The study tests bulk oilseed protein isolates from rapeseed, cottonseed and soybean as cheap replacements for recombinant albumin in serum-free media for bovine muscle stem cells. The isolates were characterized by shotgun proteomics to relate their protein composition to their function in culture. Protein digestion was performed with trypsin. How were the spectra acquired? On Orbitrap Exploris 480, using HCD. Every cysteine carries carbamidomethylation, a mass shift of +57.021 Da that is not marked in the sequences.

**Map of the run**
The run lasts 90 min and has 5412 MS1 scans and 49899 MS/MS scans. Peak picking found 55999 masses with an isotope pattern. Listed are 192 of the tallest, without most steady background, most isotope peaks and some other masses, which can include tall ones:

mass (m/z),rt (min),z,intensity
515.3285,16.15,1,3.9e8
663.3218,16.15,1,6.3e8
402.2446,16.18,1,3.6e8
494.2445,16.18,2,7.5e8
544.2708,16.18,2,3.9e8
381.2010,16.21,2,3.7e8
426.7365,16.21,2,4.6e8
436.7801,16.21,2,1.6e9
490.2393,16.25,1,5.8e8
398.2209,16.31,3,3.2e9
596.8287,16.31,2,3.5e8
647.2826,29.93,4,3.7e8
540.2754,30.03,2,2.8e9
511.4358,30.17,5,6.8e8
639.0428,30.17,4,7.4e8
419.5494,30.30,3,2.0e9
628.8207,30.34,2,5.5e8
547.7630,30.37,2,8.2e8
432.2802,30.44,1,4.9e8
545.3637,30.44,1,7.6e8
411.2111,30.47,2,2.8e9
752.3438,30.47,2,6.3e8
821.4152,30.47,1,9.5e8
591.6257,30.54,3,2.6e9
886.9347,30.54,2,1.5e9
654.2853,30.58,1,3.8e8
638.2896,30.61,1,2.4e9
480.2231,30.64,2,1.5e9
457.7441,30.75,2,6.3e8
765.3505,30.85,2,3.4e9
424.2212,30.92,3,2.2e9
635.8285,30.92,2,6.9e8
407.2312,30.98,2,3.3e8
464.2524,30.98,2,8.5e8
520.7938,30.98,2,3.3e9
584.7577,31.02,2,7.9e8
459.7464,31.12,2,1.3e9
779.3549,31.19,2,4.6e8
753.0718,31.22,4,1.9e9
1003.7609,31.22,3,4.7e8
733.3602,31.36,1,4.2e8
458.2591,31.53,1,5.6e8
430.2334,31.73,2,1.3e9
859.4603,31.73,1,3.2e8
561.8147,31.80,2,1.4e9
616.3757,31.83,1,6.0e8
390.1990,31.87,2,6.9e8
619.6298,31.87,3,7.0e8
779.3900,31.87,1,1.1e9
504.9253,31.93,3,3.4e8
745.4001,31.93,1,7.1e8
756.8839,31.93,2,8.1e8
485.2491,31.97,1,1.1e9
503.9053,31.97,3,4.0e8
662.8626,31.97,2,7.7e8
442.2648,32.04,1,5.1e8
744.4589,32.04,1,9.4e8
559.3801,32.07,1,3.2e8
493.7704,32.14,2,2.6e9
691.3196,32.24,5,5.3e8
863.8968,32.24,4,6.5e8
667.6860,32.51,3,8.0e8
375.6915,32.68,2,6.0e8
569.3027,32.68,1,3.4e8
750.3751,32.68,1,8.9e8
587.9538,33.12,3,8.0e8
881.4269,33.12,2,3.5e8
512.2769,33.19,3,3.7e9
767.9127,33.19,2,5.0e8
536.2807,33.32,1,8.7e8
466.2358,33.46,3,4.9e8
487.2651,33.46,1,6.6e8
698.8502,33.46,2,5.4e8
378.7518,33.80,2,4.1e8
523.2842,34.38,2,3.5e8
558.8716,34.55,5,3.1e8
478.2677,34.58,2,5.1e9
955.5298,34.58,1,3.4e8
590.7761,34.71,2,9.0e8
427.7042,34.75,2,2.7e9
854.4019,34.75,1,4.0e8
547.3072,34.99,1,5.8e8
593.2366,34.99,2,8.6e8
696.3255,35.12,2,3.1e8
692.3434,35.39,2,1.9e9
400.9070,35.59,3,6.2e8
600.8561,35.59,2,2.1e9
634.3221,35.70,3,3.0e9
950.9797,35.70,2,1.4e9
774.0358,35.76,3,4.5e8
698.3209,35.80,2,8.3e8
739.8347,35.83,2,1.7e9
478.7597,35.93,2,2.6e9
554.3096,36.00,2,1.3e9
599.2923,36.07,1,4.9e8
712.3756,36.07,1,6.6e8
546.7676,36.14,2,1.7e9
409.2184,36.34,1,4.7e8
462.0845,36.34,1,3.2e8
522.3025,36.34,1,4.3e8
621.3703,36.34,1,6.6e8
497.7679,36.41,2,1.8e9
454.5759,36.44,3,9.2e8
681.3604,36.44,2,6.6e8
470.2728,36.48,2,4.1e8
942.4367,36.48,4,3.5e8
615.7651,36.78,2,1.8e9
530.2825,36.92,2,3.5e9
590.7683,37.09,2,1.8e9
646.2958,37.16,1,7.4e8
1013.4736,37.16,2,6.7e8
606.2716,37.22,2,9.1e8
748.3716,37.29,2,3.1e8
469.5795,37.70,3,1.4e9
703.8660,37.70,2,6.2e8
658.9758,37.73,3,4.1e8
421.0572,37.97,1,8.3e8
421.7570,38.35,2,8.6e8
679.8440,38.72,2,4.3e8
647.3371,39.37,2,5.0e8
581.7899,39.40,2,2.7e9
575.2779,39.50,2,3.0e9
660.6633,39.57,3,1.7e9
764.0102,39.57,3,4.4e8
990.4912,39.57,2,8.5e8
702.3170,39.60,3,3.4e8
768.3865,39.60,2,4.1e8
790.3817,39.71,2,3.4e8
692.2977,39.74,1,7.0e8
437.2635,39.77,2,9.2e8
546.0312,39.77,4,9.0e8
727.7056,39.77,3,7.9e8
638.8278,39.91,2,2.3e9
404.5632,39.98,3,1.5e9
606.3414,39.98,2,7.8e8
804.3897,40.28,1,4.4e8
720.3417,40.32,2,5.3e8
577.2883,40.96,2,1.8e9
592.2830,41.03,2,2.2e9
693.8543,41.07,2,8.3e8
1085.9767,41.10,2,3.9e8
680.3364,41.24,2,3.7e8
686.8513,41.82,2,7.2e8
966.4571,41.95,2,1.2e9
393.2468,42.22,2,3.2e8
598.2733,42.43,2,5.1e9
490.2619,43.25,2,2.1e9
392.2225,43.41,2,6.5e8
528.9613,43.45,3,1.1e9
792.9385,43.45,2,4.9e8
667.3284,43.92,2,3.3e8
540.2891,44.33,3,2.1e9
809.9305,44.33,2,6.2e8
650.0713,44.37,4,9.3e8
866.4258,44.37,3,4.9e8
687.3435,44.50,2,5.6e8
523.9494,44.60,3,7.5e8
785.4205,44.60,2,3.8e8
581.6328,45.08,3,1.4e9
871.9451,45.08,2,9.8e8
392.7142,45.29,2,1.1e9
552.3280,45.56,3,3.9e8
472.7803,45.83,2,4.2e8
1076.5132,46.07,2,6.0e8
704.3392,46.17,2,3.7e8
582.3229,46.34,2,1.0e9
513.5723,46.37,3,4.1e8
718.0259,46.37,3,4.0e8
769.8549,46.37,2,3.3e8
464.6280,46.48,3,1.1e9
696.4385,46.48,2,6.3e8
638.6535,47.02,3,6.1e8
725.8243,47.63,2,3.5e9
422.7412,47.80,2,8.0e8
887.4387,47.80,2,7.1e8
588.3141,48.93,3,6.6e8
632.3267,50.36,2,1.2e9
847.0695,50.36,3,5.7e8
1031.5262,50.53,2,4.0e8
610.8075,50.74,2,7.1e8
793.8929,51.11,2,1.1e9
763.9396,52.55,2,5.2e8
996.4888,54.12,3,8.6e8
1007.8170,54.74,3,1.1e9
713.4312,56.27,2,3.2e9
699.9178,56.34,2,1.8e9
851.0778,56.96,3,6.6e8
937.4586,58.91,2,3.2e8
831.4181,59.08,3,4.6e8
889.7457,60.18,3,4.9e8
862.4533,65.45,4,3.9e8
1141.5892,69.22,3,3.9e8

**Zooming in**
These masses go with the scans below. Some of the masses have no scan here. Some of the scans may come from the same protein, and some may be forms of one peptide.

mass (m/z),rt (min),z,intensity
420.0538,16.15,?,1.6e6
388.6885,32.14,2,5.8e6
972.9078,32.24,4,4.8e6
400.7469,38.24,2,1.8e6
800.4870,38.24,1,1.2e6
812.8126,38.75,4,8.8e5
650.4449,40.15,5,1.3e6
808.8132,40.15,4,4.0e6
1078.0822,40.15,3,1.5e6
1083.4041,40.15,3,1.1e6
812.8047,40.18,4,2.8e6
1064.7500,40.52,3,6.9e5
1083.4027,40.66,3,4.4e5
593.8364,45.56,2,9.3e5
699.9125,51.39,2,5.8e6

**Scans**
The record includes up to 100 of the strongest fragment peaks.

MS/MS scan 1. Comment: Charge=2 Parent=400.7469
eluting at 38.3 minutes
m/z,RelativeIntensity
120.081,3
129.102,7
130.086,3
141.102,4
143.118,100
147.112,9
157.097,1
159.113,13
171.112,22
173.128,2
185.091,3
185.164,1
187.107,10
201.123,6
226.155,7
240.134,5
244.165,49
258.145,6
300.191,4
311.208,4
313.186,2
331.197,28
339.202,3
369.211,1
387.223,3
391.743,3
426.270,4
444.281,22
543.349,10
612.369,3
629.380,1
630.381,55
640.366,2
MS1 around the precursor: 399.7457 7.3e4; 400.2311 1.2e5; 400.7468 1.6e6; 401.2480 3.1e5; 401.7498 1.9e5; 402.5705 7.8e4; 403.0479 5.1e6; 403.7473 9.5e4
Assignments:
mz,ion
147.112,y1
244.165,y2
331.197,y3
444.281,y4
543.349,y5
630.381,y6
171.112,b2
258.145,b3
129.102,y1-H2O
130.086,y1-NH3
226.155,y2-H2O
313.186,y3-H2O
426.270,y4-H2O
612.369,y6-H2O
240.134,b3-H2O
339.202,b4-H2O
143.118,a2
391.743,parent-H2O(2+)
157.097,int. SP-CO
159.113,int. SV-CO
173.128,int. LS-CO
185.091,int. SP
187.107,int. SV
201.123,int. LS
300.191,int. LSV
387.223,int. SVIS
Best hit: GLSVISPK (prob. 99%)

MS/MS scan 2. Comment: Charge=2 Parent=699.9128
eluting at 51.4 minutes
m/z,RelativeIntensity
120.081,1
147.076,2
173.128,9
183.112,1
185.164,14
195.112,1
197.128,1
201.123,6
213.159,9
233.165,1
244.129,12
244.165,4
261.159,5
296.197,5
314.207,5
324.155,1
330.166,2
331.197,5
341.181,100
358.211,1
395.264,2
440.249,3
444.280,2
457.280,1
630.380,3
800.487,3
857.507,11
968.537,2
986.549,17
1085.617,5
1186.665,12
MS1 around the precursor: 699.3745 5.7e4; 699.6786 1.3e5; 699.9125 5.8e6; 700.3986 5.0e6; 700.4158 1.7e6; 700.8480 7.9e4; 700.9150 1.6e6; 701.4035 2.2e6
Relative to scan 1, this peptide measures about 598.33 Da heavier. Shared peaks include scan 1's y2, y3, y4 and y6.
Assignments:
mz,ion
244.165,y2
331.197,y3
444.280,y4
630.380,y6
800.487,y8
857.507,y9
986.549,y10
1085.617,y11
1186.665,y12
213.159,b2
314.207,b3
968.537,y10-H2O
296.197,b3-H2O
395.264,b4-H2O
185.164,a2
173.128,int. VT-CO
183.112,int. VT-H2O
201.123,int. VT
330.166,int. TVE
Best hit: IVTVEGGLSVISPK (prob. 99%)

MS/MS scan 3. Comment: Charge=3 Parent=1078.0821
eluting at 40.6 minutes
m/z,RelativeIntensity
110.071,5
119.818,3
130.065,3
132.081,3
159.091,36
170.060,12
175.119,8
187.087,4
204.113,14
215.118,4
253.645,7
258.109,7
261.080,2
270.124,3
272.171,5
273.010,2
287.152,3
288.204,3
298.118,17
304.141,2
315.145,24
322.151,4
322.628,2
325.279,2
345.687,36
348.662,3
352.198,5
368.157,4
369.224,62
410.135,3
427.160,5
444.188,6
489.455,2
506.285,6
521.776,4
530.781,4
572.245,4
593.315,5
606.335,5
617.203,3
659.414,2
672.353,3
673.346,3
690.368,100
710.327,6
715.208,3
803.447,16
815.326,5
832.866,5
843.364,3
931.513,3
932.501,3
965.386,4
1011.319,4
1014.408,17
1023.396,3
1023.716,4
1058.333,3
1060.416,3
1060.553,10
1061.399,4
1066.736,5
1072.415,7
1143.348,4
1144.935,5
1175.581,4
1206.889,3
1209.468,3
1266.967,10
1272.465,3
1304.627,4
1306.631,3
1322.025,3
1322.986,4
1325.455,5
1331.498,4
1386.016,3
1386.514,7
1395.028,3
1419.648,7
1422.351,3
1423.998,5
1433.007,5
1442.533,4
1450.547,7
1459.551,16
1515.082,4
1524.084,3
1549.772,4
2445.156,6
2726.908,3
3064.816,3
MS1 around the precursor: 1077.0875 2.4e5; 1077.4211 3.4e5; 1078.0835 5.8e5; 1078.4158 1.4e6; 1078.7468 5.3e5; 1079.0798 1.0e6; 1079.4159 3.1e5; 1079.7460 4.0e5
Assignments:
mz,ion
175.119,y1
272.171,y2
369.224,y3
506.285,y4
253.645,y4(2+)
593.315,y5
690.368,y6
345.687,y6(2+)
803.447,y7
931.513,y8
1060.553,y9
530.781,y9(2+)
1175.581,y10
1304.627,y11
1419.648,y12
710.327,y12(2+)
965.386,y16(2+)
1144.935,y19(2+)
1209.468,y20(2+)
1266.967,y21(2+)
1395.028,y23(2+)
1459.551,y24(2+)
315.145,b2
444.188,b3
572.245,b4
815.326,b6
352.198,y3-NH3
672.353,y6-H2O
673.346,y6-NH3
521.776,y9-H2O(2+)
1386.016,y23-H2O(2+)
1386.514,y23-NH3(2+)
1450.547,y24-H2O(2+)
1515.082,y25-NH3(2+)
298.118,b2-NH3
427.160,b3-NH3
1423.998,b23-NH3(2+)
287.152,a2
1072.415,parent-NH3(3+)
258.109,int. QE
304.141,int. PSH-H2O
322.151,int. PSH
110.071,H immonium
159.091,W immonium
Best hit: WQEQQDEDEDEDEDDEDEQIPSHPPR with a sodium ion in place of a proton (+21.982 Da); the site is not settled (prob. 90%)

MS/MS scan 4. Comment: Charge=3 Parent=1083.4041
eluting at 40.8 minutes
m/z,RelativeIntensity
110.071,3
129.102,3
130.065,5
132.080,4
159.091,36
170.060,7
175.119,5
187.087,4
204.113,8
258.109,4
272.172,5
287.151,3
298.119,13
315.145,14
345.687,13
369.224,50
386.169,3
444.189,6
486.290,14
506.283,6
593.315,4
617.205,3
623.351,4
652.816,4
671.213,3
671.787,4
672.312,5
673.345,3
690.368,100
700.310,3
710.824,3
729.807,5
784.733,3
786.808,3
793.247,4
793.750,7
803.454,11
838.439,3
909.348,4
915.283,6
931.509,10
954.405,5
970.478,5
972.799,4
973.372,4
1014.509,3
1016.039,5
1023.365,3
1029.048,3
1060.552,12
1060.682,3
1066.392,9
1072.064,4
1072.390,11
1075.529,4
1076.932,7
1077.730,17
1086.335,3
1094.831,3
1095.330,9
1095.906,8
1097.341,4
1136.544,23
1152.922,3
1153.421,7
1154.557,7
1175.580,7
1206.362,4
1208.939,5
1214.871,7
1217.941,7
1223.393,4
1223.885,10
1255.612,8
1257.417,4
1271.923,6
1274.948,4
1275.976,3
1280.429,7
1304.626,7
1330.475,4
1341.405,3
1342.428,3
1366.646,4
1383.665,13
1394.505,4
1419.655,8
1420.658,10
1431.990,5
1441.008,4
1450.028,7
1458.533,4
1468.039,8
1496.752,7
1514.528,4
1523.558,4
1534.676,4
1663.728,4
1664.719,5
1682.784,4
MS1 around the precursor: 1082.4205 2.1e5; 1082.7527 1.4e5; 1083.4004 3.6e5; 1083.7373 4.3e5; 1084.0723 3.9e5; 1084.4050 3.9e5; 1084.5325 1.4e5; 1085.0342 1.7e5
Compared with scan 3, the neutral mass is about 15.97 Da heavier. Shared peaks include that scan's y6, y6(2+), y7, y8, y9, y10, y11 and y12. Shifted by that mass, divided by the ion's charge: that scan's y19(2+) to 1152.922, y21(2+) to 1274.948.
Assignments:
mz,ion
175.119,y1
272.172,y2
369.224,y3
506.283,y4
593.315,y5
690.368,y6
345.687,y6(2+)
803.454,y7
931.509,y8
1060.552,y9
1175.580,y10
1304.626,y11
652.816,y11(2+)
1419.655,y12
1534.676,y13
1663.728,y14
954.405,y16(2+)
1152.922,y19(2+)
1274.948,y21(2+)
315.145,b2
444.189,b3
700.310,b5
1341.405,b10
673.345,y6-NH3
1208.939,y20-NH3(2+)
1330.475,y22-NH3(2+)
1394.505,y23-NH3(2+)
1458.533,y24-H2O(2+)
298.119,b2-NH3
1431.990,b23-NH3(2+)
287.151,a2
672.312,a5
1077.730,parent-NH3(3+)
258.109,int. QE
386.169,int. QEQ
110.071,H immonium
159.091,W immonium
1153.421,y19(2+) M+1
1420.658,y12 M+1
1664.719,y14 M+1
Best hit: WQEQQDEDEDEDEDDEDEQIPSHPPR and a calcium ion in place of two protons (+37.947 Da), position not fixed by the fragments (prob. 90%)

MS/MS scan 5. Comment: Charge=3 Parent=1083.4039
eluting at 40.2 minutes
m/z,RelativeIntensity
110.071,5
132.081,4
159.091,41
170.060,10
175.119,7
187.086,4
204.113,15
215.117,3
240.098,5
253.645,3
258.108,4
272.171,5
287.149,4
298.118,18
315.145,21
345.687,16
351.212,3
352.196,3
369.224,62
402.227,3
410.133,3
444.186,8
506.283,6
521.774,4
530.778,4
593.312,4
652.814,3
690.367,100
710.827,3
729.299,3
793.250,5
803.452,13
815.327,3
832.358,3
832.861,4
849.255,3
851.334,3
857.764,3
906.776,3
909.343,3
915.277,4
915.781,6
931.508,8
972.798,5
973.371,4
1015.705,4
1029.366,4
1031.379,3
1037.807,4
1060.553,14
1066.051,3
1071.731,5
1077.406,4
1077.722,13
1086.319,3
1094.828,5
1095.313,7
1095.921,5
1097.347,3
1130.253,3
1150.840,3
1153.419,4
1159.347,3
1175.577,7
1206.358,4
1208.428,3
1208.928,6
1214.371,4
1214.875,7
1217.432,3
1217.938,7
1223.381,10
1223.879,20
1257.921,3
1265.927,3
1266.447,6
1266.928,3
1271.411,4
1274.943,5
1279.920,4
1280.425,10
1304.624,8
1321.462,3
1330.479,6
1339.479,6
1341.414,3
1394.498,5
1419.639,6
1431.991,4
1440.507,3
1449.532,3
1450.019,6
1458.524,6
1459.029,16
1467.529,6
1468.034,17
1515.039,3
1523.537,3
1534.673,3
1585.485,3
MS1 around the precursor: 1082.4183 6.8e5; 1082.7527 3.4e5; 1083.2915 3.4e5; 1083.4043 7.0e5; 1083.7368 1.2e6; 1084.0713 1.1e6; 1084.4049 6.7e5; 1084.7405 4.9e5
Same precursor as scan 4. A modification may sit on another residue here, which would move the fragments between the two sites. Recurring here: that scan's y8, y9, y10, y11, y11(2+), y12, y13 and y21(2+).
Assignments:
mz,ion
175.119,y1
272.171,y2
369.224,y3
506.283,y4
253.645,y4(2+)
593.312,y5
690.367,y6
345.687,y6(2+)
803.452,y7
402.227,y7(2+)
931.508,y8
1060.553,y9
530.778,y9(2+)
1175.577,y10
1304.624,y11
652.814,y11(2+)
1419.639,y12
1534.673,y13
832.358,y14(2+)
1217.432,y20(2+)
1274.943,y21(2+)
1467.529,y24(2+)
315.145,b2
444.186,b3
815.327,b6
1097.347,b8
1341.414,b10
1585.485,b12
351.212,y3-H2O
352.196,y3-NH3
521.774,y9-H2O(2+)
1208.428,y20-H2O(2+)
1208.928,y20-NH3(2+)
1266.447,y21-NH3(2+)
1330.479,y22-NH3(2+)
1394.498,y23-NH3(2+)
1458.524,y24-H2O(2+)
1459.029,y24-NH3(2+)
298.118,b2-NH3
1431.991,b23-NH3(2+)
287.149,a2
1077.406,parent-H2O(3+)
1077.722,parent-NH3(3+)
240.098,int. QE-H2O
258.108,int. QE
110.071,H immonium
159.091,W immonium
832.861,y14(2+) M+1
1217.938,y20(2+) M+1
1468.034,y24(2+) M+1
Best hit: WQEQQDEDEDEDEDDEDEQIPSHPPR, carrying a calcium ion in place of two protons (+37.947 Da) at an undetermined site (prob. 90%)

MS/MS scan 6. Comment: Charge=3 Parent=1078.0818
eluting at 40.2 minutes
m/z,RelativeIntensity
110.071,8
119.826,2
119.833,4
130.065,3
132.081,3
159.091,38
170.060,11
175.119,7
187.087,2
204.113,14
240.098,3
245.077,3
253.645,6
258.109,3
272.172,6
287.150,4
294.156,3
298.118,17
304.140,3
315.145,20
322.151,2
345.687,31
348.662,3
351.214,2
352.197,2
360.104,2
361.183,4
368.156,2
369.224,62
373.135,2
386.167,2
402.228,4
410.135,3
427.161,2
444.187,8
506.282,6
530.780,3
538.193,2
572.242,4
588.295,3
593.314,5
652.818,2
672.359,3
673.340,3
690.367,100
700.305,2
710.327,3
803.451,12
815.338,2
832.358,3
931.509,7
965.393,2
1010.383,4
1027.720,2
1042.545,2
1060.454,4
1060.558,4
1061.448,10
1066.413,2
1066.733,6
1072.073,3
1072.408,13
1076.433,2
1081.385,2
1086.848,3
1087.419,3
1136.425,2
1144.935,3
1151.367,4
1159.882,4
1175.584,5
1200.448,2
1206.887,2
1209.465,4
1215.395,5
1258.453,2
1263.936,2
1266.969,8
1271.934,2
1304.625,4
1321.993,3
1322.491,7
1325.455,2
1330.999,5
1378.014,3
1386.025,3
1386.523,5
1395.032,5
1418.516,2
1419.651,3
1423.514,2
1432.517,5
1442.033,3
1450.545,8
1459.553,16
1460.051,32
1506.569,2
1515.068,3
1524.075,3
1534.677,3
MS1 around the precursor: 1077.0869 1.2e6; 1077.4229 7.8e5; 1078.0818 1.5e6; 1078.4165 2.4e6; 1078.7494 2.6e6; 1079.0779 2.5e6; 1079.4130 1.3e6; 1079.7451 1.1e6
The same precursor as scan 3 and at about the same time. A modification may sit on another residue here, which would move the fragments between the two sites. Recurring here: scan 3's y11, y12, y12(2+), y19(2+), y20(2+), y21(2+), y23(2+) and y24(2+).
Assignments:
mz,ion
175.119,y1
272.172,y2
369.224,y3
506.282,y4
253.645,y4(2+)
593.314,y5
690.367,y6
345.687,y6(2+)
803.451,y7
402.228,y7(2+)
931.509,y8
1060.558,y9
530.780,y9(2+)
1175.584,y10
588.295,y10(2+)
1304.625,y11
652.818,y11(2+)
1419.651,y12
710.327,y12(2+)
1534.677,y13
832.358,y14(2+)
1076.433,y18(2+)
1144.935,y19(2+)
1209.465,y20(2+)
1266.969,y21(2+)
1330.999,y22(2+)
1395.032,y23(2+)
1459.553,y24(2+)
315.145,b2
444.187,b3
572.242,b4
700.305,b5
815.338,b6
1081.385,b8
1325.455,b10
1432.517,b23(2+)
351.214,y3-H2O
352.197,y3-NH3
672.359,y6-H2O
673.340,y6-NH3
1042.545,y9-H2O
1136.425,y19-NH3(2+)
1200.448,y20-H2O(2+)
1258.453,y21-NH3(2+)
1321.993,y22-H2O(2+)
1322.491,y22-NH3(2+)
1386.025,y23-H2O(2+)
1386.523,y23-NH3(2+)
1450.545,y24-H2O(2+)
1515.068,y25-NH3(2+)
298.118,b2-NH3
427.161,b3-NH3
1423.514,b23-H2O(2+)
287.150,a2
1072.073,parent-H2O(3+)
1072.408,parent-NH3(3+)
240.098,int. QE-H2O
245.077,int. DE
258.109,int. QE
304.140,int. PSH-H2O
322.151,int. PSH
360.104,int. DED
368.156,int. QEQ-H2O
373.135,int. QDE
386.167,int. QEQ
110.071,H immonium
159.091,W immonium
1460.051,y24(2+) M+1
Best hit: WQEQQDEDEDEDEDDEDEQIPSHPPR with a sodium ion in place of a proton (+21.982 Da) (unlocalised) (prob. 90%)

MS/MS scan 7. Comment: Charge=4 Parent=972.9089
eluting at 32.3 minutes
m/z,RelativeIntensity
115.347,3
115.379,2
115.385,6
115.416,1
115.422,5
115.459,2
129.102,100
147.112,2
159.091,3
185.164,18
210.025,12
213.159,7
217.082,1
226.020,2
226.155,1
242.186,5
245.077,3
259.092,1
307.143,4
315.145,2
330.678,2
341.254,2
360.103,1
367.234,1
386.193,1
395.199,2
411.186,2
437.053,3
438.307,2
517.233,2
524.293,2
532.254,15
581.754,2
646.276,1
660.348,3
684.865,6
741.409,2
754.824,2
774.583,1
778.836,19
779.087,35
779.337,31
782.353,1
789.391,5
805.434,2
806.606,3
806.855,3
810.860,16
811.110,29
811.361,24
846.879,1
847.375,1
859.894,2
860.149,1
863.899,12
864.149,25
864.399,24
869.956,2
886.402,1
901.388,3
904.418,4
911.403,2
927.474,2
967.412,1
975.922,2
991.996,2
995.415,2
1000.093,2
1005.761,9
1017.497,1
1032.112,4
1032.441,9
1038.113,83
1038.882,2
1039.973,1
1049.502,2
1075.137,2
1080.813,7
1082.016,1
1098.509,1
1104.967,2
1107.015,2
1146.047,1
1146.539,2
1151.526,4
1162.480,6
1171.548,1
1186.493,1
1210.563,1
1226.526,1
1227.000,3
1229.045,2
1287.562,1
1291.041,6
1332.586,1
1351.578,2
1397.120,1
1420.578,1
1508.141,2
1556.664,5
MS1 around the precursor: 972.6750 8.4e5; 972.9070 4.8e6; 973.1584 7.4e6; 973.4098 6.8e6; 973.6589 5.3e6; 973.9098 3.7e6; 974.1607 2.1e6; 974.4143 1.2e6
Assignments:
mz,ion
147.112,y1
524.293,y9(2+)
684.865,y12(2+)
741.409,y13(2+)
805.434,y14(2+)
869.956,y15(2+)
927.474,y16(2+)
991.996,y17(2+)
1049.502,y18(2+)
1107.015,y19(2+)
1171.548,y20(2+)
1229.045,y21(2+)
315.145,b2
129.102,y1-H2O
1098.509,y19-NH3(2+)
159.091,W immonium
Best hit: WQEQQDEDEDEDEDDEDEQIPSHP(+15.99)PRRPSHGK (prob. 10%); else WQEQQDEDEDEDEDDEDEQIPSHPP(+15.99)RRPSHGK (prob. 10%); else WQEQQDEDEDEDEDDEDEQIPSHPPRRP(+15.99)SHGK (prob. 10%); else WQEQQDEDEDEDEDDEDEQIPSHPPRRPSH(+15.99)GK (prob. 5%)
Too few site-determining ions to place the modification firmly.

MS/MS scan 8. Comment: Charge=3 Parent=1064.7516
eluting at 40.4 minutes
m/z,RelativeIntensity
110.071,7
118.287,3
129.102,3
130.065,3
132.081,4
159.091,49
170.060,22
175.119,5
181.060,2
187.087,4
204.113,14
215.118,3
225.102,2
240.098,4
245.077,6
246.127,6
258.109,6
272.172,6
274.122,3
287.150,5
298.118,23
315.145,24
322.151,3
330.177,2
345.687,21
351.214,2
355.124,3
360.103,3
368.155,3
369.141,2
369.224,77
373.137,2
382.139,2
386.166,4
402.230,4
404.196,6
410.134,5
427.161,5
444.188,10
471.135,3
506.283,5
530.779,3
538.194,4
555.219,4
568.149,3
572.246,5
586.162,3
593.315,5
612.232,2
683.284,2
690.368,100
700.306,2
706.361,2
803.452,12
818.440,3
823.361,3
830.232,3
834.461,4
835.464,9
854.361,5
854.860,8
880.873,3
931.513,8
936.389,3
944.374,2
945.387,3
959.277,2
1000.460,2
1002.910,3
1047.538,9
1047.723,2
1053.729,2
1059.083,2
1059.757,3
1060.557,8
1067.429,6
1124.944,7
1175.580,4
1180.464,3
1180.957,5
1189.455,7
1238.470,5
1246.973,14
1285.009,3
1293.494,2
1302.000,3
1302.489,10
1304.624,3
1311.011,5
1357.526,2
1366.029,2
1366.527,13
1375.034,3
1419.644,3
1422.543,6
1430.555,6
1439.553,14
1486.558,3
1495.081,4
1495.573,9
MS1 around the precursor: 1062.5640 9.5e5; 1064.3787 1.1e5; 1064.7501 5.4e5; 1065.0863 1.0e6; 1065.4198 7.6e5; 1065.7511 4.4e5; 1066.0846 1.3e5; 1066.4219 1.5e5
Assignments:
mz,ion
175.119,y1
272.172,y2
369.224,y3
506.283,y4
593.315,y5
690.368,y6
345.687,y6(2+)
803.452,y7
402.230,y7(2+)
931.513,y8
1060.557,y9
530.779,y9(2+)
1175.580,y10
1304.624,y11
1419.644,y12
823.361,y14(2+)
880.873,y15(2+)
945.387,y16(2+)
1002.910,y17(2+)
1067.429,y18(2+)
1124.944,y19(2+)
1189.455,y20(2+)
1246.973,y21(2+)
1311.011,y22(2+)
1375.034,y23(2+)
1439.553,y24(2+)
315.145,b2
444.188,b3
572.246,b4
700.306,b5
944.374,b7
351.214,y3-H2O
936.389,y16-H2O(2+)
1180.464,y20-H2O(2+)
1180.957,y20-NH3(2+)
1238.470,y21-NH3(2+)
1302.000,y22-H2O(2+)
1302.489,y22-NH3(2+)
1366.029,y23-H2O(2+)
1366.527,y23-NH3(2+)
1430.555,y24-H2O(2+)
1495.081,y25-NH3(2+)
298.118,b2-NH3
427.161,b3-NH3
555.219,b4-NH3
683.284,b5-NH3
287.150,a2
1059.083,parent-NH3(3+)
240.098,int. QE-H2O
245.077,int. DE
258.109,int. QE
322.151,int. PSH
355.124,int. QDE-H2O
360.103,int. DED
368.155,int. QEQ-H2O
373.137,int. QDE
386.166,int. QEQ
471.135,int. DEDE(-18.01)
110.071,H immonium
159.091,W immonium
1495.573,y25-NH3(2+) M+1
Best hit: WQEQQDEDEDEDE(-18.01)DDEDEQIPSHPPR (prob. 40%); else WQEQQDEDEDEDED(-18.01)DEDEQIPSHPPR (prob. 35%); else WQEQQDEDEDED(-18.01)EDDEDEQIPSHPPR (prob. 5%)
Too few site-determining ions to place the modification firmly.

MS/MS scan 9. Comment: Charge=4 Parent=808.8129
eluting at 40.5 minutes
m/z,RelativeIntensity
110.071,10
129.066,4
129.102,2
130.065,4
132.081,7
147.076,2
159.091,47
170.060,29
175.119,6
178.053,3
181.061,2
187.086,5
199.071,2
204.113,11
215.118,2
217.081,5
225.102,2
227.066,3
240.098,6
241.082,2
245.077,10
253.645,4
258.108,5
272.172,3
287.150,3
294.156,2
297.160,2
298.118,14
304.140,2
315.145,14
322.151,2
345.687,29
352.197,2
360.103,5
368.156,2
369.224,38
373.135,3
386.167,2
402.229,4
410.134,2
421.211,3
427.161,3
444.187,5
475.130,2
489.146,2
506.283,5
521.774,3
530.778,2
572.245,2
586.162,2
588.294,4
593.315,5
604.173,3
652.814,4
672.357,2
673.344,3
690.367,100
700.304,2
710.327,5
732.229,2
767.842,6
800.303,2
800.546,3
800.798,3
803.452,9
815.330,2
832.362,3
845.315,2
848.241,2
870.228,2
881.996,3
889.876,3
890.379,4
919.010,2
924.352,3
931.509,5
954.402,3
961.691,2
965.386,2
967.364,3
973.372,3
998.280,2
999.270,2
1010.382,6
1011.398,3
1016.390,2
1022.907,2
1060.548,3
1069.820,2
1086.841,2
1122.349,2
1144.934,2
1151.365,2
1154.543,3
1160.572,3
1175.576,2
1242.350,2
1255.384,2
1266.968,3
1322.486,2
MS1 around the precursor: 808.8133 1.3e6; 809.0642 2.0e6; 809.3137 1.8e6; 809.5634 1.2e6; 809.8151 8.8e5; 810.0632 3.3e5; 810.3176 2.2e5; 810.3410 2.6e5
The same neutral mass as scan 6, at another charge and at about the same time. A modification may sit on another residue here, which would move the fragments between the two sites. Shared peaks include that scan's y9(2+), y10, y10(2+), y11(2+), y12(2+), y14(2+), y19(2+) and y21(2+).
Assignments:
mz,ion
175.119,y1
272.172,y2
369.224,y3
506.283,y4
253.645,y4(2+)
593.315,y5
297.160,y5(2+)
690.367,y6
345.687,y6(2+)
803.452,y7
402.229,y7(2+)
931.509,y8
1060.548,y9
530.778,y9(2+)
1175.576,y10
588.294,y10(2+)
652.814,y11(2+)
710.327,y12(2+)
767.842,y13(2+)
832.362,y14(2+)
889.876,y15(2+)
954.402,y16(2+)
1022.907,y17(2+)
1144.934,y19(2+)
1266.968,y21(2+)
973.372,y24(3+)
315.145,b2
444.187,b3
572.245,b4
700.304,b5
815.330,b6
352.197,y3-NH3
672.357,y6-H2O
673.344,y6-NH3
521.774,y9-H2O(2+)
1322.486,y22-NH3(2+)
298.118,b2-NH3
427.161,b3-NH3
287.150,a2
217.081,int. DE-CO
227.066,int. DE-H2O
240.098,int. QE-H2O
245.077,int. DE
258.108,int. QE
304.140,int. PSH-H2O
322.151,int. PSH
360.103,int. DED
368.156,int. QEQ-H2O
373.135,int. QDE
386.167,int. QEQ
475.130,int. DEDD
489.146,int. DEDE
110.071,H immonium
159.091,W immonium
890.379,y15(2+) M+1
Best hit: WQEQQDEDEDEDEDDEDEQIPSHPPR with a sodium ion in place of a proton (+21.982 Da); the site is not settled (prob. 90%)

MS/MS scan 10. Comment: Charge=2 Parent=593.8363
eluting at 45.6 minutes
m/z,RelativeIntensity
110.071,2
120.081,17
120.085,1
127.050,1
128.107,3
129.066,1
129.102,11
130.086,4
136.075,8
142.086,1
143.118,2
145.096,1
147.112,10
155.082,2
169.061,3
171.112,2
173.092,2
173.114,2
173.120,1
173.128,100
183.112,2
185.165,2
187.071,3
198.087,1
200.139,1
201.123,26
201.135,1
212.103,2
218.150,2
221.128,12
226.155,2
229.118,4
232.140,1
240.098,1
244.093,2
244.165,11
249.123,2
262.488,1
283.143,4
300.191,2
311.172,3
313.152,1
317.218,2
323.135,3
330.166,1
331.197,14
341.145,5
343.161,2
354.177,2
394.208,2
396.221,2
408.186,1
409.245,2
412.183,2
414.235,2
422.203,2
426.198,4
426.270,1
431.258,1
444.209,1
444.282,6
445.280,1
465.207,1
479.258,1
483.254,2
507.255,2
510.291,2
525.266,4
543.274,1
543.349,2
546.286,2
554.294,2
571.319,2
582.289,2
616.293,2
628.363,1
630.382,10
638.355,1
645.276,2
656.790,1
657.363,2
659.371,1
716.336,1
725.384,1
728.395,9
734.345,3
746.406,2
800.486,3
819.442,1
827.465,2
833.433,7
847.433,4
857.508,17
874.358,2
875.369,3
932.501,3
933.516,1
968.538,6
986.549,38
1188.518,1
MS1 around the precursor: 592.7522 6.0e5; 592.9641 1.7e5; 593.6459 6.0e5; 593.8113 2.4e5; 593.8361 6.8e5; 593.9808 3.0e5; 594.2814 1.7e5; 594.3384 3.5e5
Against scan 2, the neutral mass is about 212.15 Da lighter. The peaks in common include that scan's y2, y3, y4, y6, y8, y9 and y10.
Assignments:
mz,ion
147.112,y1
244.165,y2
331.197,y3
444.282,y4
543.349,y5
630.382,y6
800.486,y8
857.508,y9
986.549,y10
201.123,b2
330.166,b3
444.209,b5
129.102,y1-H2O
130.086,y1-NH3
226.155,y2-H2O
426.270,y4-H2O
968.538,y10-H2O
183.112,b2-H2O
426.198,b5-H2O
725.384,b8-H2O
173.128,a2
143.118,int. GL-CO
169.061,int. EG-H2O
171.112,int. GL
187.071,int. EG
229.118,int. VE
244.093,int. EGG
300.191,int. LSV
343.161,int. VEGG
Best hit: TVEGGLSVISPK (prob. 99%)

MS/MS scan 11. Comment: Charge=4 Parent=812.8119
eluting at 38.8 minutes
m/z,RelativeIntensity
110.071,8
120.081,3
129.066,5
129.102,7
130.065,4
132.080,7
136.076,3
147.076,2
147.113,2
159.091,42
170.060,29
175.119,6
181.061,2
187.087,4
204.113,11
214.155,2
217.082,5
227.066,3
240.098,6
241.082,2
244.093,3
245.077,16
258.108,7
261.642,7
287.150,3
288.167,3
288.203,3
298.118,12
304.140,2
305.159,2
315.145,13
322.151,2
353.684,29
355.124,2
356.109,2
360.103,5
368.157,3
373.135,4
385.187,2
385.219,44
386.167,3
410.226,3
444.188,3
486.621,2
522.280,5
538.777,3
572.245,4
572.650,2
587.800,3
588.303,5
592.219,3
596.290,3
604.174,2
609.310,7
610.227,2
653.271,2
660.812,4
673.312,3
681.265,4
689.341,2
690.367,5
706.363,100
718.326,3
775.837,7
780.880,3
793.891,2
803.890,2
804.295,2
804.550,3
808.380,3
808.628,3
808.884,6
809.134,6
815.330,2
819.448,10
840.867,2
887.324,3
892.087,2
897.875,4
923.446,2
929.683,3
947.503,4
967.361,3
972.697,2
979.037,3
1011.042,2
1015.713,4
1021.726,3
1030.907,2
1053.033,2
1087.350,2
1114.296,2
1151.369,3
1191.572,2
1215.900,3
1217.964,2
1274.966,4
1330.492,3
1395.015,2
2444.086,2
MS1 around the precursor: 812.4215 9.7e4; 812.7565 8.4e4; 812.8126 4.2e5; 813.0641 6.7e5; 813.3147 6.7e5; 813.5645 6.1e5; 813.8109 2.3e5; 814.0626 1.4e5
Assignments:
mz,ion
175.119,y1
690.367,y6
1274.966,y21(2+)
315.145,b2
444.188,b3
572.245,b4
815.330,b6
1330.492,y22-NH3(2+)
298.118,b2-NH3
287.150,a2
110.071,H immonium
159.091,W immonium
Best hit: WQEQQDEDEDEDEDDEDEQIPSHPPR with a potassium ion in place of a proton (+37.956 Da); the site is not settled (prob. 40%)

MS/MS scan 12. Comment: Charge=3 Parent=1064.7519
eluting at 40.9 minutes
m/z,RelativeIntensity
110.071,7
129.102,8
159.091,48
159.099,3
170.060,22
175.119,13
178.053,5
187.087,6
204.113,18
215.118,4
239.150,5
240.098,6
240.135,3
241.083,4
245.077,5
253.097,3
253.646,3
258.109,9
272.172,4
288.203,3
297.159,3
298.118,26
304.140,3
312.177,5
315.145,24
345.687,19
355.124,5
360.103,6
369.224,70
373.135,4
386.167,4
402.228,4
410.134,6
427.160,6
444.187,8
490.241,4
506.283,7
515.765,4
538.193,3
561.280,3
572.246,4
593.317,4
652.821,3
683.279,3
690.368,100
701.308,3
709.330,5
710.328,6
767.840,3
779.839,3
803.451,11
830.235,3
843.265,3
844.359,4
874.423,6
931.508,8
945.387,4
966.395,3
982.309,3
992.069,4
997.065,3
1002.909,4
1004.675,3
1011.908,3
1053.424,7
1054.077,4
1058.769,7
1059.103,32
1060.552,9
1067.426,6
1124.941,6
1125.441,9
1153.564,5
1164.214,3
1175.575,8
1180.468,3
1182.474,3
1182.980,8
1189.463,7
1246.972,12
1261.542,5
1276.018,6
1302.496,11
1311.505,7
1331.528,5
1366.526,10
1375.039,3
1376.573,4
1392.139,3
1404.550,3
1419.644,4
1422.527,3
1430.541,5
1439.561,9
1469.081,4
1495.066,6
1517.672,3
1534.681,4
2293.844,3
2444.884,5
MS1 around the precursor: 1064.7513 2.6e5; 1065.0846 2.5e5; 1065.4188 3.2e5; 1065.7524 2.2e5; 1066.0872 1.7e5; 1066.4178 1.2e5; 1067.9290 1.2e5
Assignments:
mz,ion
175.119,y1
272.172,y2
369.224,y3
506.283,y4
253.646,y4(2+)
593.317,y5
297.159,y5(2+)
690.368,y6
345.687,y6(2+)
803.451,y7
402.228,y7(2+)
931.508,y8
1060.552,y9
1175.575,y10
652.821,y11(2+)
1419.644,y12
710.328,y12(2+)
1534.681,y13
767.840,y13(2+)
945.387,y16(2+)
1002.909,y17(2+)
1067.426,y18(2+)
1124.941,y19(2+)
1189.463,y20(2+)
1246.972,y21(2+)
1375.039,y23(2+)
1439.561,y24(2+)
315.145,b2
444.187,b3
572.246,b4
1180.468,y20-H2O(2+)
1302.496,y22-NH3(2+)
1366.526,y23-NH3(2+)
1430.541,y24-H2O(2+)
1495.066,y25-NH3(2+)
298.118,b2-NH3
427.160,b3-NH3
683.279,b5-NH3
240.098,int. QE-H2O
245.077,int. DE
258.109,int. QE
355.124,int. QDE-H2O
360.103,int. DED
373.135,int. QDE
386.167,int. QEQ
110.071,H immonium
159.091,W immonium
1125.441,y19(2+) M+1
Best hit: WQEQQDEDEDED(-18.01)EDDEDEQIPSHPPR (prob. 30%); else WQEQQDEDEDE(-18.01)DEDDEDEQIPSHPPR (prob. 25%); else WQEQQDEDEDEDE(-18.01)DDEDEQIPSHPPR (prob. 25%)
Too few site-determining ions to place the modification firmly.

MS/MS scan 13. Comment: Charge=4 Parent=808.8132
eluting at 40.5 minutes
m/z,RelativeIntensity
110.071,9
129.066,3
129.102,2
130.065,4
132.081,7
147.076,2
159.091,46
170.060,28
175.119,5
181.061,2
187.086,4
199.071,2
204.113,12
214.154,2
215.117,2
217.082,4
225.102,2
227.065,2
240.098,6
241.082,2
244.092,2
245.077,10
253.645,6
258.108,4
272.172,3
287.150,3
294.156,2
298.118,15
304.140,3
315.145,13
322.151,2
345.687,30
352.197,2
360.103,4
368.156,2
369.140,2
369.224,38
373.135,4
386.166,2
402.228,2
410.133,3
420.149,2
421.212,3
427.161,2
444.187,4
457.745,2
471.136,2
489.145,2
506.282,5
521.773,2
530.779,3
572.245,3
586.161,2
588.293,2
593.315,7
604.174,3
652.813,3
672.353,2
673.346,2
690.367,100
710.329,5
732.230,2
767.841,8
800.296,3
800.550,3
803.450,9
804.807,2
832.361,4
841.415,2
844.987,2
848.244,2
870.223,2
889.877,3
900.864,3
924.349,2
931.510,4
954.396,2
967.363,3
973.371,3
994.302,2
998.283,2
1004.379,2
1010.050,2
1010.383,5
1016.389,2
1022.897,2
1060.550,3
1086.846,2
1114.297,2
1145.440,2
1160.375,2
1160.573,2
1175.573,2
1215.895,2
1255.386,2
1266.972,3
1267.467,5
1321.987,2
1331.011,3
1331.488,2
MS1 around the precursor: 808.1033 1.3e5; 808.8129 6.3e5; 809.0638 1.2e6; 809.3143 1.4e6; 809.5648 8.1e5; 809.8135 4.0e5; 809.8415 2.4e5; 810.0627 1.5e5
Same neutral mass as scan 6, at another charge and at about the same time. Recurring here: that scan's y9(2+), y10, y10(2+), y11(2+), y12(2+), y14(2+), y21(2+) and y22(2+).
Assignments:
mz,ion
175.119,y1
272.172,y2
369.224,y3
506.282,y4
253.645,y4(2+)
593.315,y5
690.367,y6
345.687,y6(2+)
803.450,y7
402.228,y7(2+)
931.510,y8
1060.550,y9
530.779,y9(2+)
1175.573,y10
588.293,y10(2+)
652.813,y11(2+)
710.329,y12(2+)
767.841,y13(2+)
832.361,y14(2+)
889.877,y15(2+)
954.396,y16(2+)
1266.972,y21(2+)
844.987,y21(3+)
1331.011,y22(2+)
973.371,y24(3+)
315.145,b2
444.187,b3
572.245,b4
352.197,y3-NH3
672.353,y6-H2O
673.346,y6-NH3
457.745,y8-NH3(2+)
521.773,y9-H2O(2+)
1321.987,y22-H2O(2+)
298.118,b2-NH3
427.161,b3-NH3
287.150,a2
217.082,int. DE-CO
227.065,int. DE-H2O
240.098,int. QE-H2O
244.092,int. QD
245.077,int. DE
258.108,int. QE
304.140,int. PSH-H2O
322.151,int. PSH
360.103,int. DED
368.156,int. QEQ-H2O
373.135,int. QDE
386.166,int. QEQ
489.145,int. EDED
110.071,H immonium
159.091,W immonium
1267.467,y21(2+) M+1
Best hit: WQEQQDEDEDEDEDDEDEQIPSHPPR + a sodium ion in place of a proton (+21.982 Da) (site open) (prob. 90%)

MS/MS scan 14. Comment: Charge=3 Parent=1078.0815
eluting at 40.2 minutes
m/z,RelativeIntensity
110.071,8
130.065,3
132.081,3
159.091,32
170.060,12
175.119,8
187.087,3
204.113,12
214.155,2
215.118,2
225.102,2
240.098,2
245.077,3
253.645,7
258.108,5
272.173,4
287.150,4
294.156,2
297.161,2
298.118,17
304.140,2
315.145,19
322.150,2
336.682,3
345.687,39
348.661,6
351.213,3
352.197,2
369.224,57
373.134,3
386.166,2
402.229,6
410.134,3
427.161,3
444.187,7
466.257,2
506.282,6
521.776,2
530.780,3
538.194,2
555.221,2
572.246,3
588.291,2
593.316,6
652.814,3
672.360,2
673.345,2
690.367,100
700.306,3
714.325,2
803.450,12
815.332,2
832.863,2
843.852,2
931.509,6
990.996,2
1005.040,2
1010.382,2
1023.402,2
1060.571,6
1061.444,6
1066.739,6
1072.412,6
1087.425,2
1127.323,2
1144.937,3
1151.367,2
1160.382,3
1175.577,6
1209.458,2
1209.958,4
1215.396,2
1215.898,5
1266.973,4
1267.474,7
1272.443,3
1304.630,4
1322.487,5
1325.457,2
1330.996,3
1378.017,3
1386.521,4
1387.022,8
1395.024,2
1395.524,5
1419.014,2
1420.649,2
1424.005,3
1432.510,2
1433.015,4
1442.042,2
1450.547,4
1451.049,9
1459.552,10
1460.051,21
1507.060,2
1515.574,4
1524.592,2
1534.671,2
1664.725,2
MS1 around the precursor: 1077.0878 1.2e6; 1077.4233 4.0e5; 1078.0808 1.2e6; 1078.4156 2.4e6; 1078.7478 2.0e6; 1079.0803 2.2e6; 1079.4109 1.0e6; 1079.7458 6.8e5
Same neutral mass as scan 9, in a different charge state and at about the same time. A modification may sit on another residue here, which would move the fragments between the two sites. The peaks in common include that scan's y7(2+), y8, y9(2+), y10, y10(2+), y11(2+), y19(2+) and y21(2+).
Assignments:
mz,ion
175.119,y1
272.173,y2
369.224,y3
506.282,y4
253.645,y4(2+)
593.316,y5
297.161,y5(2+)
690.367,y6
345.687,y6(2+)
803.450,y7
402.229,y7(2+)
931.509,y8
466.257,y8(2+)
530.780,y9(2+)
1175.577,y10
588.291,y10(2+)
1304.630,y11
652.814,y11(2+)
1534.671,y13
1087.425,y18(2+)
1144.937,y19(2+)
1209.458,y20(2+)
1266.973,y21(2+)
1330.996,y22(2+)
1395.024,y23(2+)
1459.552,y24(2+)
315.145,b2
444.187,b3
572.246,b4
700.306,b5
815.332,b6
1432.510,b23(2+)
351.213,y3-H2O
352.197,y3-NH3
672.360,y6-H2O
673.345,y6-NH3
336.682,y6-H2O(2+)
521.776,y9-H2O(2+)
1322.487,y22-NH3(2+)
1386.521,y23-NH3(2+)
1450.547,y24-H2O(2+)
1451.049,y24-NH3(2+)
298.118,b2-NH3
427.161,b3-NH3
555.221,b4-NH3
1424.005,b23-NH3(2+)
287.150,a2
1072.412,parent-NH3(3+)
240.098,int. QE-H2O
245.077,int. DE
258.108,int. QE
304.140,int. PSH-H2O
322.150,int. PSH
373.134,int. QDE
386.166,int. QEQ
110.071,H immonium
159.091,W immonium
1209.958,y20(2+) M+1
1267.474,y21(2+) M+1
1387.022,y23-NH3(2+) M+1
1395.524,y23(2+) M+1
1433.015,b23(2+) M+1
1460.051,y24(2+) M+1
Best hit: WQEQQDEDEDEDEDDEDEQIPSHPPR, carrying a sodium ion in place of a proton (+21.982 Da) at an undetermined site (prob. 90%)

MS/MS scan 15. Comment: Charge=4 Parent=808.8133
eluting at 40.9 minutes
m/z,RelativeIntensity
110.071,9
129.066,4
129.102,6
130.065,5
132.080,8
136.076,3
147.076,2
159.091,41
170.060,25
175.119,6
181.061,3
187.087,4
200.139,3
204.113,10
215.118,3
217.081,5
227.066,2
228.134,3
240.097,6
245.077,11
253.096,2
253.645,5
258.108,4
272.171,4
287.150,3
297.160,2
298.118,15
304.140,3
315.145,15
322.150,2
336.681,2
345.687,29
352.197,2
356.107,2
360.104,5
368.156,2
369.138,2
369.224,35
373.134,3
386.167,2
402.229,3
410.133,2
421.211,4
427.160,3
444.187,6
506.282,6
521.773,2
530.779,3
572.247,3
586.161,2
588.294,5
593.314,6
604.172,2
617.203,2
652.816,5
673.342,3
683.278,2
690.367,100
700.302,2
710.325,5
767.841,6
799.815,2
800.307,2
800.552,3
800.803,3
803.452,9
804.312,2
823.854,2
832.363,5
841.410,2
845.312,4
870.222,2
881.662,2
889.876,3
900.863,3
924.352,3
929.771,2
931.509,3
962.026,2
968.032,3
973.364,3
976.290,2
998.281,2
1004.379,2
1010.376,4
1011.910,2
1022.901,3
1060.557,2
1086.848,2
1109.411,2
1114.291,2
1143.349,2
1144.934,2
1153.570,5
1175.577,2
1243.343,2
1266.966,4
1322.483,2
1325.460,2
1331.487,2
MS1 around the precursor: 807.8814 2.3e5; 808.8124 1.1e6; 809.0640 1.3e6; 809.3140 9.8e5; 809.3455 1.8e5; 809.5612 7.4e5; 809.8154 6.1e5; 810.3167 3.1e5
The same neutral mass as scan 3, in a different charge state and at about the same time. A modification may sit on another residue here, which would move the fragments between the two sites. Recurring here: that scan's y7, y8, y9, y9(2+), y10, y12(2+), y19(2+) and y21(2+).
Assignments:
mz,ion
175.119,y1
272.171,y2
369.224,y3
506.282,y4
253.645,y4(2+)
593.314,y5
297.160,y5(2+)
690.367,y6
345.687,y6(2+)
803.452,y7
402.229,y7(2+)
931.509,y8
1060.557,y9
530.779,y9(2+)
1175.577,y10
588.294,y10(2+)
652.816,y11(2+)
710.325,y12(2+)
767.841,y13(2+)
832.363,y14(2+)
889.876,y15(2+)
1022.901,y17(2+)
1144.934,y19(2+)
1266.966,y21(2+)
973.364,y24(3+)
315.145,b2
444.187,b3
572.247,b4
700.302,b5
1325.460,b10
352.197,y3-NH3
673.342,y6-NH3
336.681,y6-H2O(2+)
521.773,y9-H2O(2+)
823.854,y14-NH3(2+)
1322.483,y22-NH3(2+)
298.118,b2-NH3
427.160,b3-NH3
683.278,b5-NH3
287.150,a2
804.312,parent-H2O(4+)
217.081,int. DE-CO
227.066,int. DE-H2O
240.097,int. QE-H2O
245.077,int. DE
258.108,int. QE
304.140,int. PSH-H2O
322.150,int. PSH
360.104,int. DED
368.156,int. QEQ-H2O
373.134,int. QDE
386.167,int. QEQ
110.071,H immonium
159.091,W immonium
Best hit: WQEQQDEDEDEDEDDEDEQIPSHPPR and a sodium ion in place of a proton (+21.982 Da), position not fixed by the fragments (prob. 90%)

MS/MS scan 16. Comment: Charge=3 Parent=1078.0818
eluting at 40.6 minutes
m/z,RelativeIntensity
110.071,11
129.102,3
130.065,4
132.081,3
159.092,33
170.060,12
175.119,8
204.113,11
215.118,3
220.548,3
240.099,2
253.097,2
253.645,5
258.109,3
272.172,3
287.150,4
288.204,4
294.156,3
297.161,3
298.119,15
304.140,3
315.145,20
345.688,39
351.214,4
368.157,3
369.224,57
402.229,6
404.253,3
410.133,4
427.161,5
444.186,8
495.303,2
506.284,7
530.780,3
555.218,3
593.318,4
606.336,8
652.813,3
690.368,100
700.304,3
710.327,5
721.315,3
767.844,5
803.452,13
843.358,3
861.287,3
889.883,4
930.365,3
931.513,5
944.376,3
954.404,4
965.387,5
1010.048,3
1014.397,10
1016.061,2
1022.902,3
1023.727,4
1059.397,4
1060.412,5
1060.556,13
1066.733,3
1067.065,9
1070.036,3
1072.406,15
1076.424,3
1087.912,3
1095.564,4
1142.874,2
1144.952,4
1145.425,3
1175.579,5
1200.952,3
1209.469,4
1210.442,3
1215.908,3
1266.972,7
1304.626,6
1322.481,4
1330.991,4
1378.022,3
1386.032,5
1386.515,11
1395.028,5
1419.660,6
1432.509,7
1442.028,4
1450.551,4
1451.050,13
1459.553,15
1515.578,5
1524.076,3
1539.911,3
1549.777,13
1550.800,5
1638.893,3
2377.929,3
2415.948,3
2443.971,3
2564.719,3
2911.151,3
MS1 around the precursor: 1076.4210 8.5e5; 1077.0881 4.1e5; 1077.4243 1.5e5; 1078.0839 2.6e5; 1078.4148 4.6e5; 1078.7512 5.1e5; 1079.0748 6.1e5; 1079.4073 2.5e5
Same precursor as scan 6 and at about the same time. A modification may sit on another residue here, which would move the fragments between the two sites. The peaks in common include that scan's y11(2+), y12, y12(2+), y20(2+), y21(2+), y22(2+), y23(2+) and y24(2+).
Assignments:
mz,ion
175.119,y1
272.172,y2
369.224,y3
506.284,y4
253.645,y4(2+)
593.318,y5
297.161,y5(2+)
690.368,y6
345.688,y6(2+)
803.452,y7
402.229,y7(2+)
931.513,y8
1060.556,y9
530.780,y9(2+)
1175.579,y10
1304.626,y11
652.813,y11(2+)
1419.660,y12
710.327,y12(2+)
767.844,y13(2+)
843.358,y14(2+)
965.387,y16(2+)
1022.902,y17(2+)
1209.469,y20(2+)
1266.972,y21(2+)
1330.991,y22(2+)
1395.028,y23(2+)
1459.553,y24(2+)
1016.061,y25(3+)
315.145,b2
444.186,b3
700.304,b5
944.376,b7
1059.397,b8
1432.509,b11
351.214,y3-H2O
1014.397,y17-NH3(2+)
1200.952,y20-NH3(2+)
1322.481,y22-NH3(2+)
1386.032,y23-H2O(2+)
1386.515,y23-NH3(2+)
1450.551,y24-H2O(2+)
1451.050,y24-NH3(2+)
298.119,b2-NH3
427.161,b3-NH3
555.218,b4-NH3
287.150,a2
1072.406,parent-NH3(3+)
240.099,int. QE-H2O
258.109,int. QE
110.071,H immonium
159.092,W immonium
Best hit: WQEQQDEDEDEDEDDEDEQIPSHPPR with a sodium ion in place of a proton (+21.982 Da) (unlocalised) (prob. 90%)

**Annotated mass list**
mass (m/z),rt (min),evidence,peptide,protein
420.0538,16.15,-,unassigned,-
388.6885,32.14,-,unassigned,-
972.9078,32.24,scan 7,WQEQQDEDEDEDEDDEDEQIPSHP(+15.99)PRRPSHGK (only a guess),"GY4, if the peptide is right"
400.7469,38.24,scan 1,GLSVISPK,GY4 (or a close relative)
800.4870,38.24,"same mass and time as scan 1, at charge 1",GLSVISPK,GY4 (or a close relative)
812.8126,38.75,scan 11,"WQEQQDEDEDEDEDDEDEQIPSHPPR and a potassium ion in place of a proton (+37.956 Da), position not fixed by the fragments (only a guess)","GY4, if the peptide is right"
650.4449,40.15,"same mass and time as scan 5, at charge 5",WQEQQDEDEDEDEDDEDEQIPSHPPR with a calcium ion in place of two protons (+37.947 Da) (unlocalised),GY4
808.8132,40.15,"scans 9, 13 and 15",WQEQQDEDEDEDEDDEDEQIPSHPPR + a sodium ion in place of a proton (+21.982 Da) (site open),GY4
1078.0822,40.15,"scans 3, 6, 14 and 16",WQEQQDEDEDEDEDDEDEQIPSHPPR + a sodium ion in place of a proton (+21.982 Da) (site open),GY4
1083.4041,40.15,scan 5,WQEQQDEDEDEDEDDEDEQIPSHPPR with a calcium ion in place of two protons (+37.947 Da) (unlocalised),GY4
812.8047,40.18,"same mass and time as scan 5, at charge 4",WQEQQDEDEDEDEDDEDEQIPSHPPR with a calcium ion in place of two protons (+37.947 Da); the site is not settled,GY4
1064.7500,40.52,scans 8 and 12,WQEQQDEDEDEDE(-18.01)DDEDEQIPSHPPR (site uncertain),GY4
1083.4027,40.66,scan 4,WQEQQDEDEDEDEDDEDEQIPSHPPR with a calcium ion in place of two protons (+37.947 Da) (unlocalised),GY4
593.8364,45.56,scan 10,TVEGGLSVISPK,GY4 (or a close relative)
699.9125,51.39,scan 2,IVTVEGGLSVISPK,GY4 (or a close relative)

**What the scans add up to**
- Scans 1, 2, 3, 4, 5, 6, 8, 9, 10, 13, 14, 15 and 16: 4 peptides of Glycinin G4 (GY4, P02858). These scans cover residues 262-301 of its 563 residues. 3 of the peptides could also come from a close relative. Scans 7, 11 and 12 may belong here too.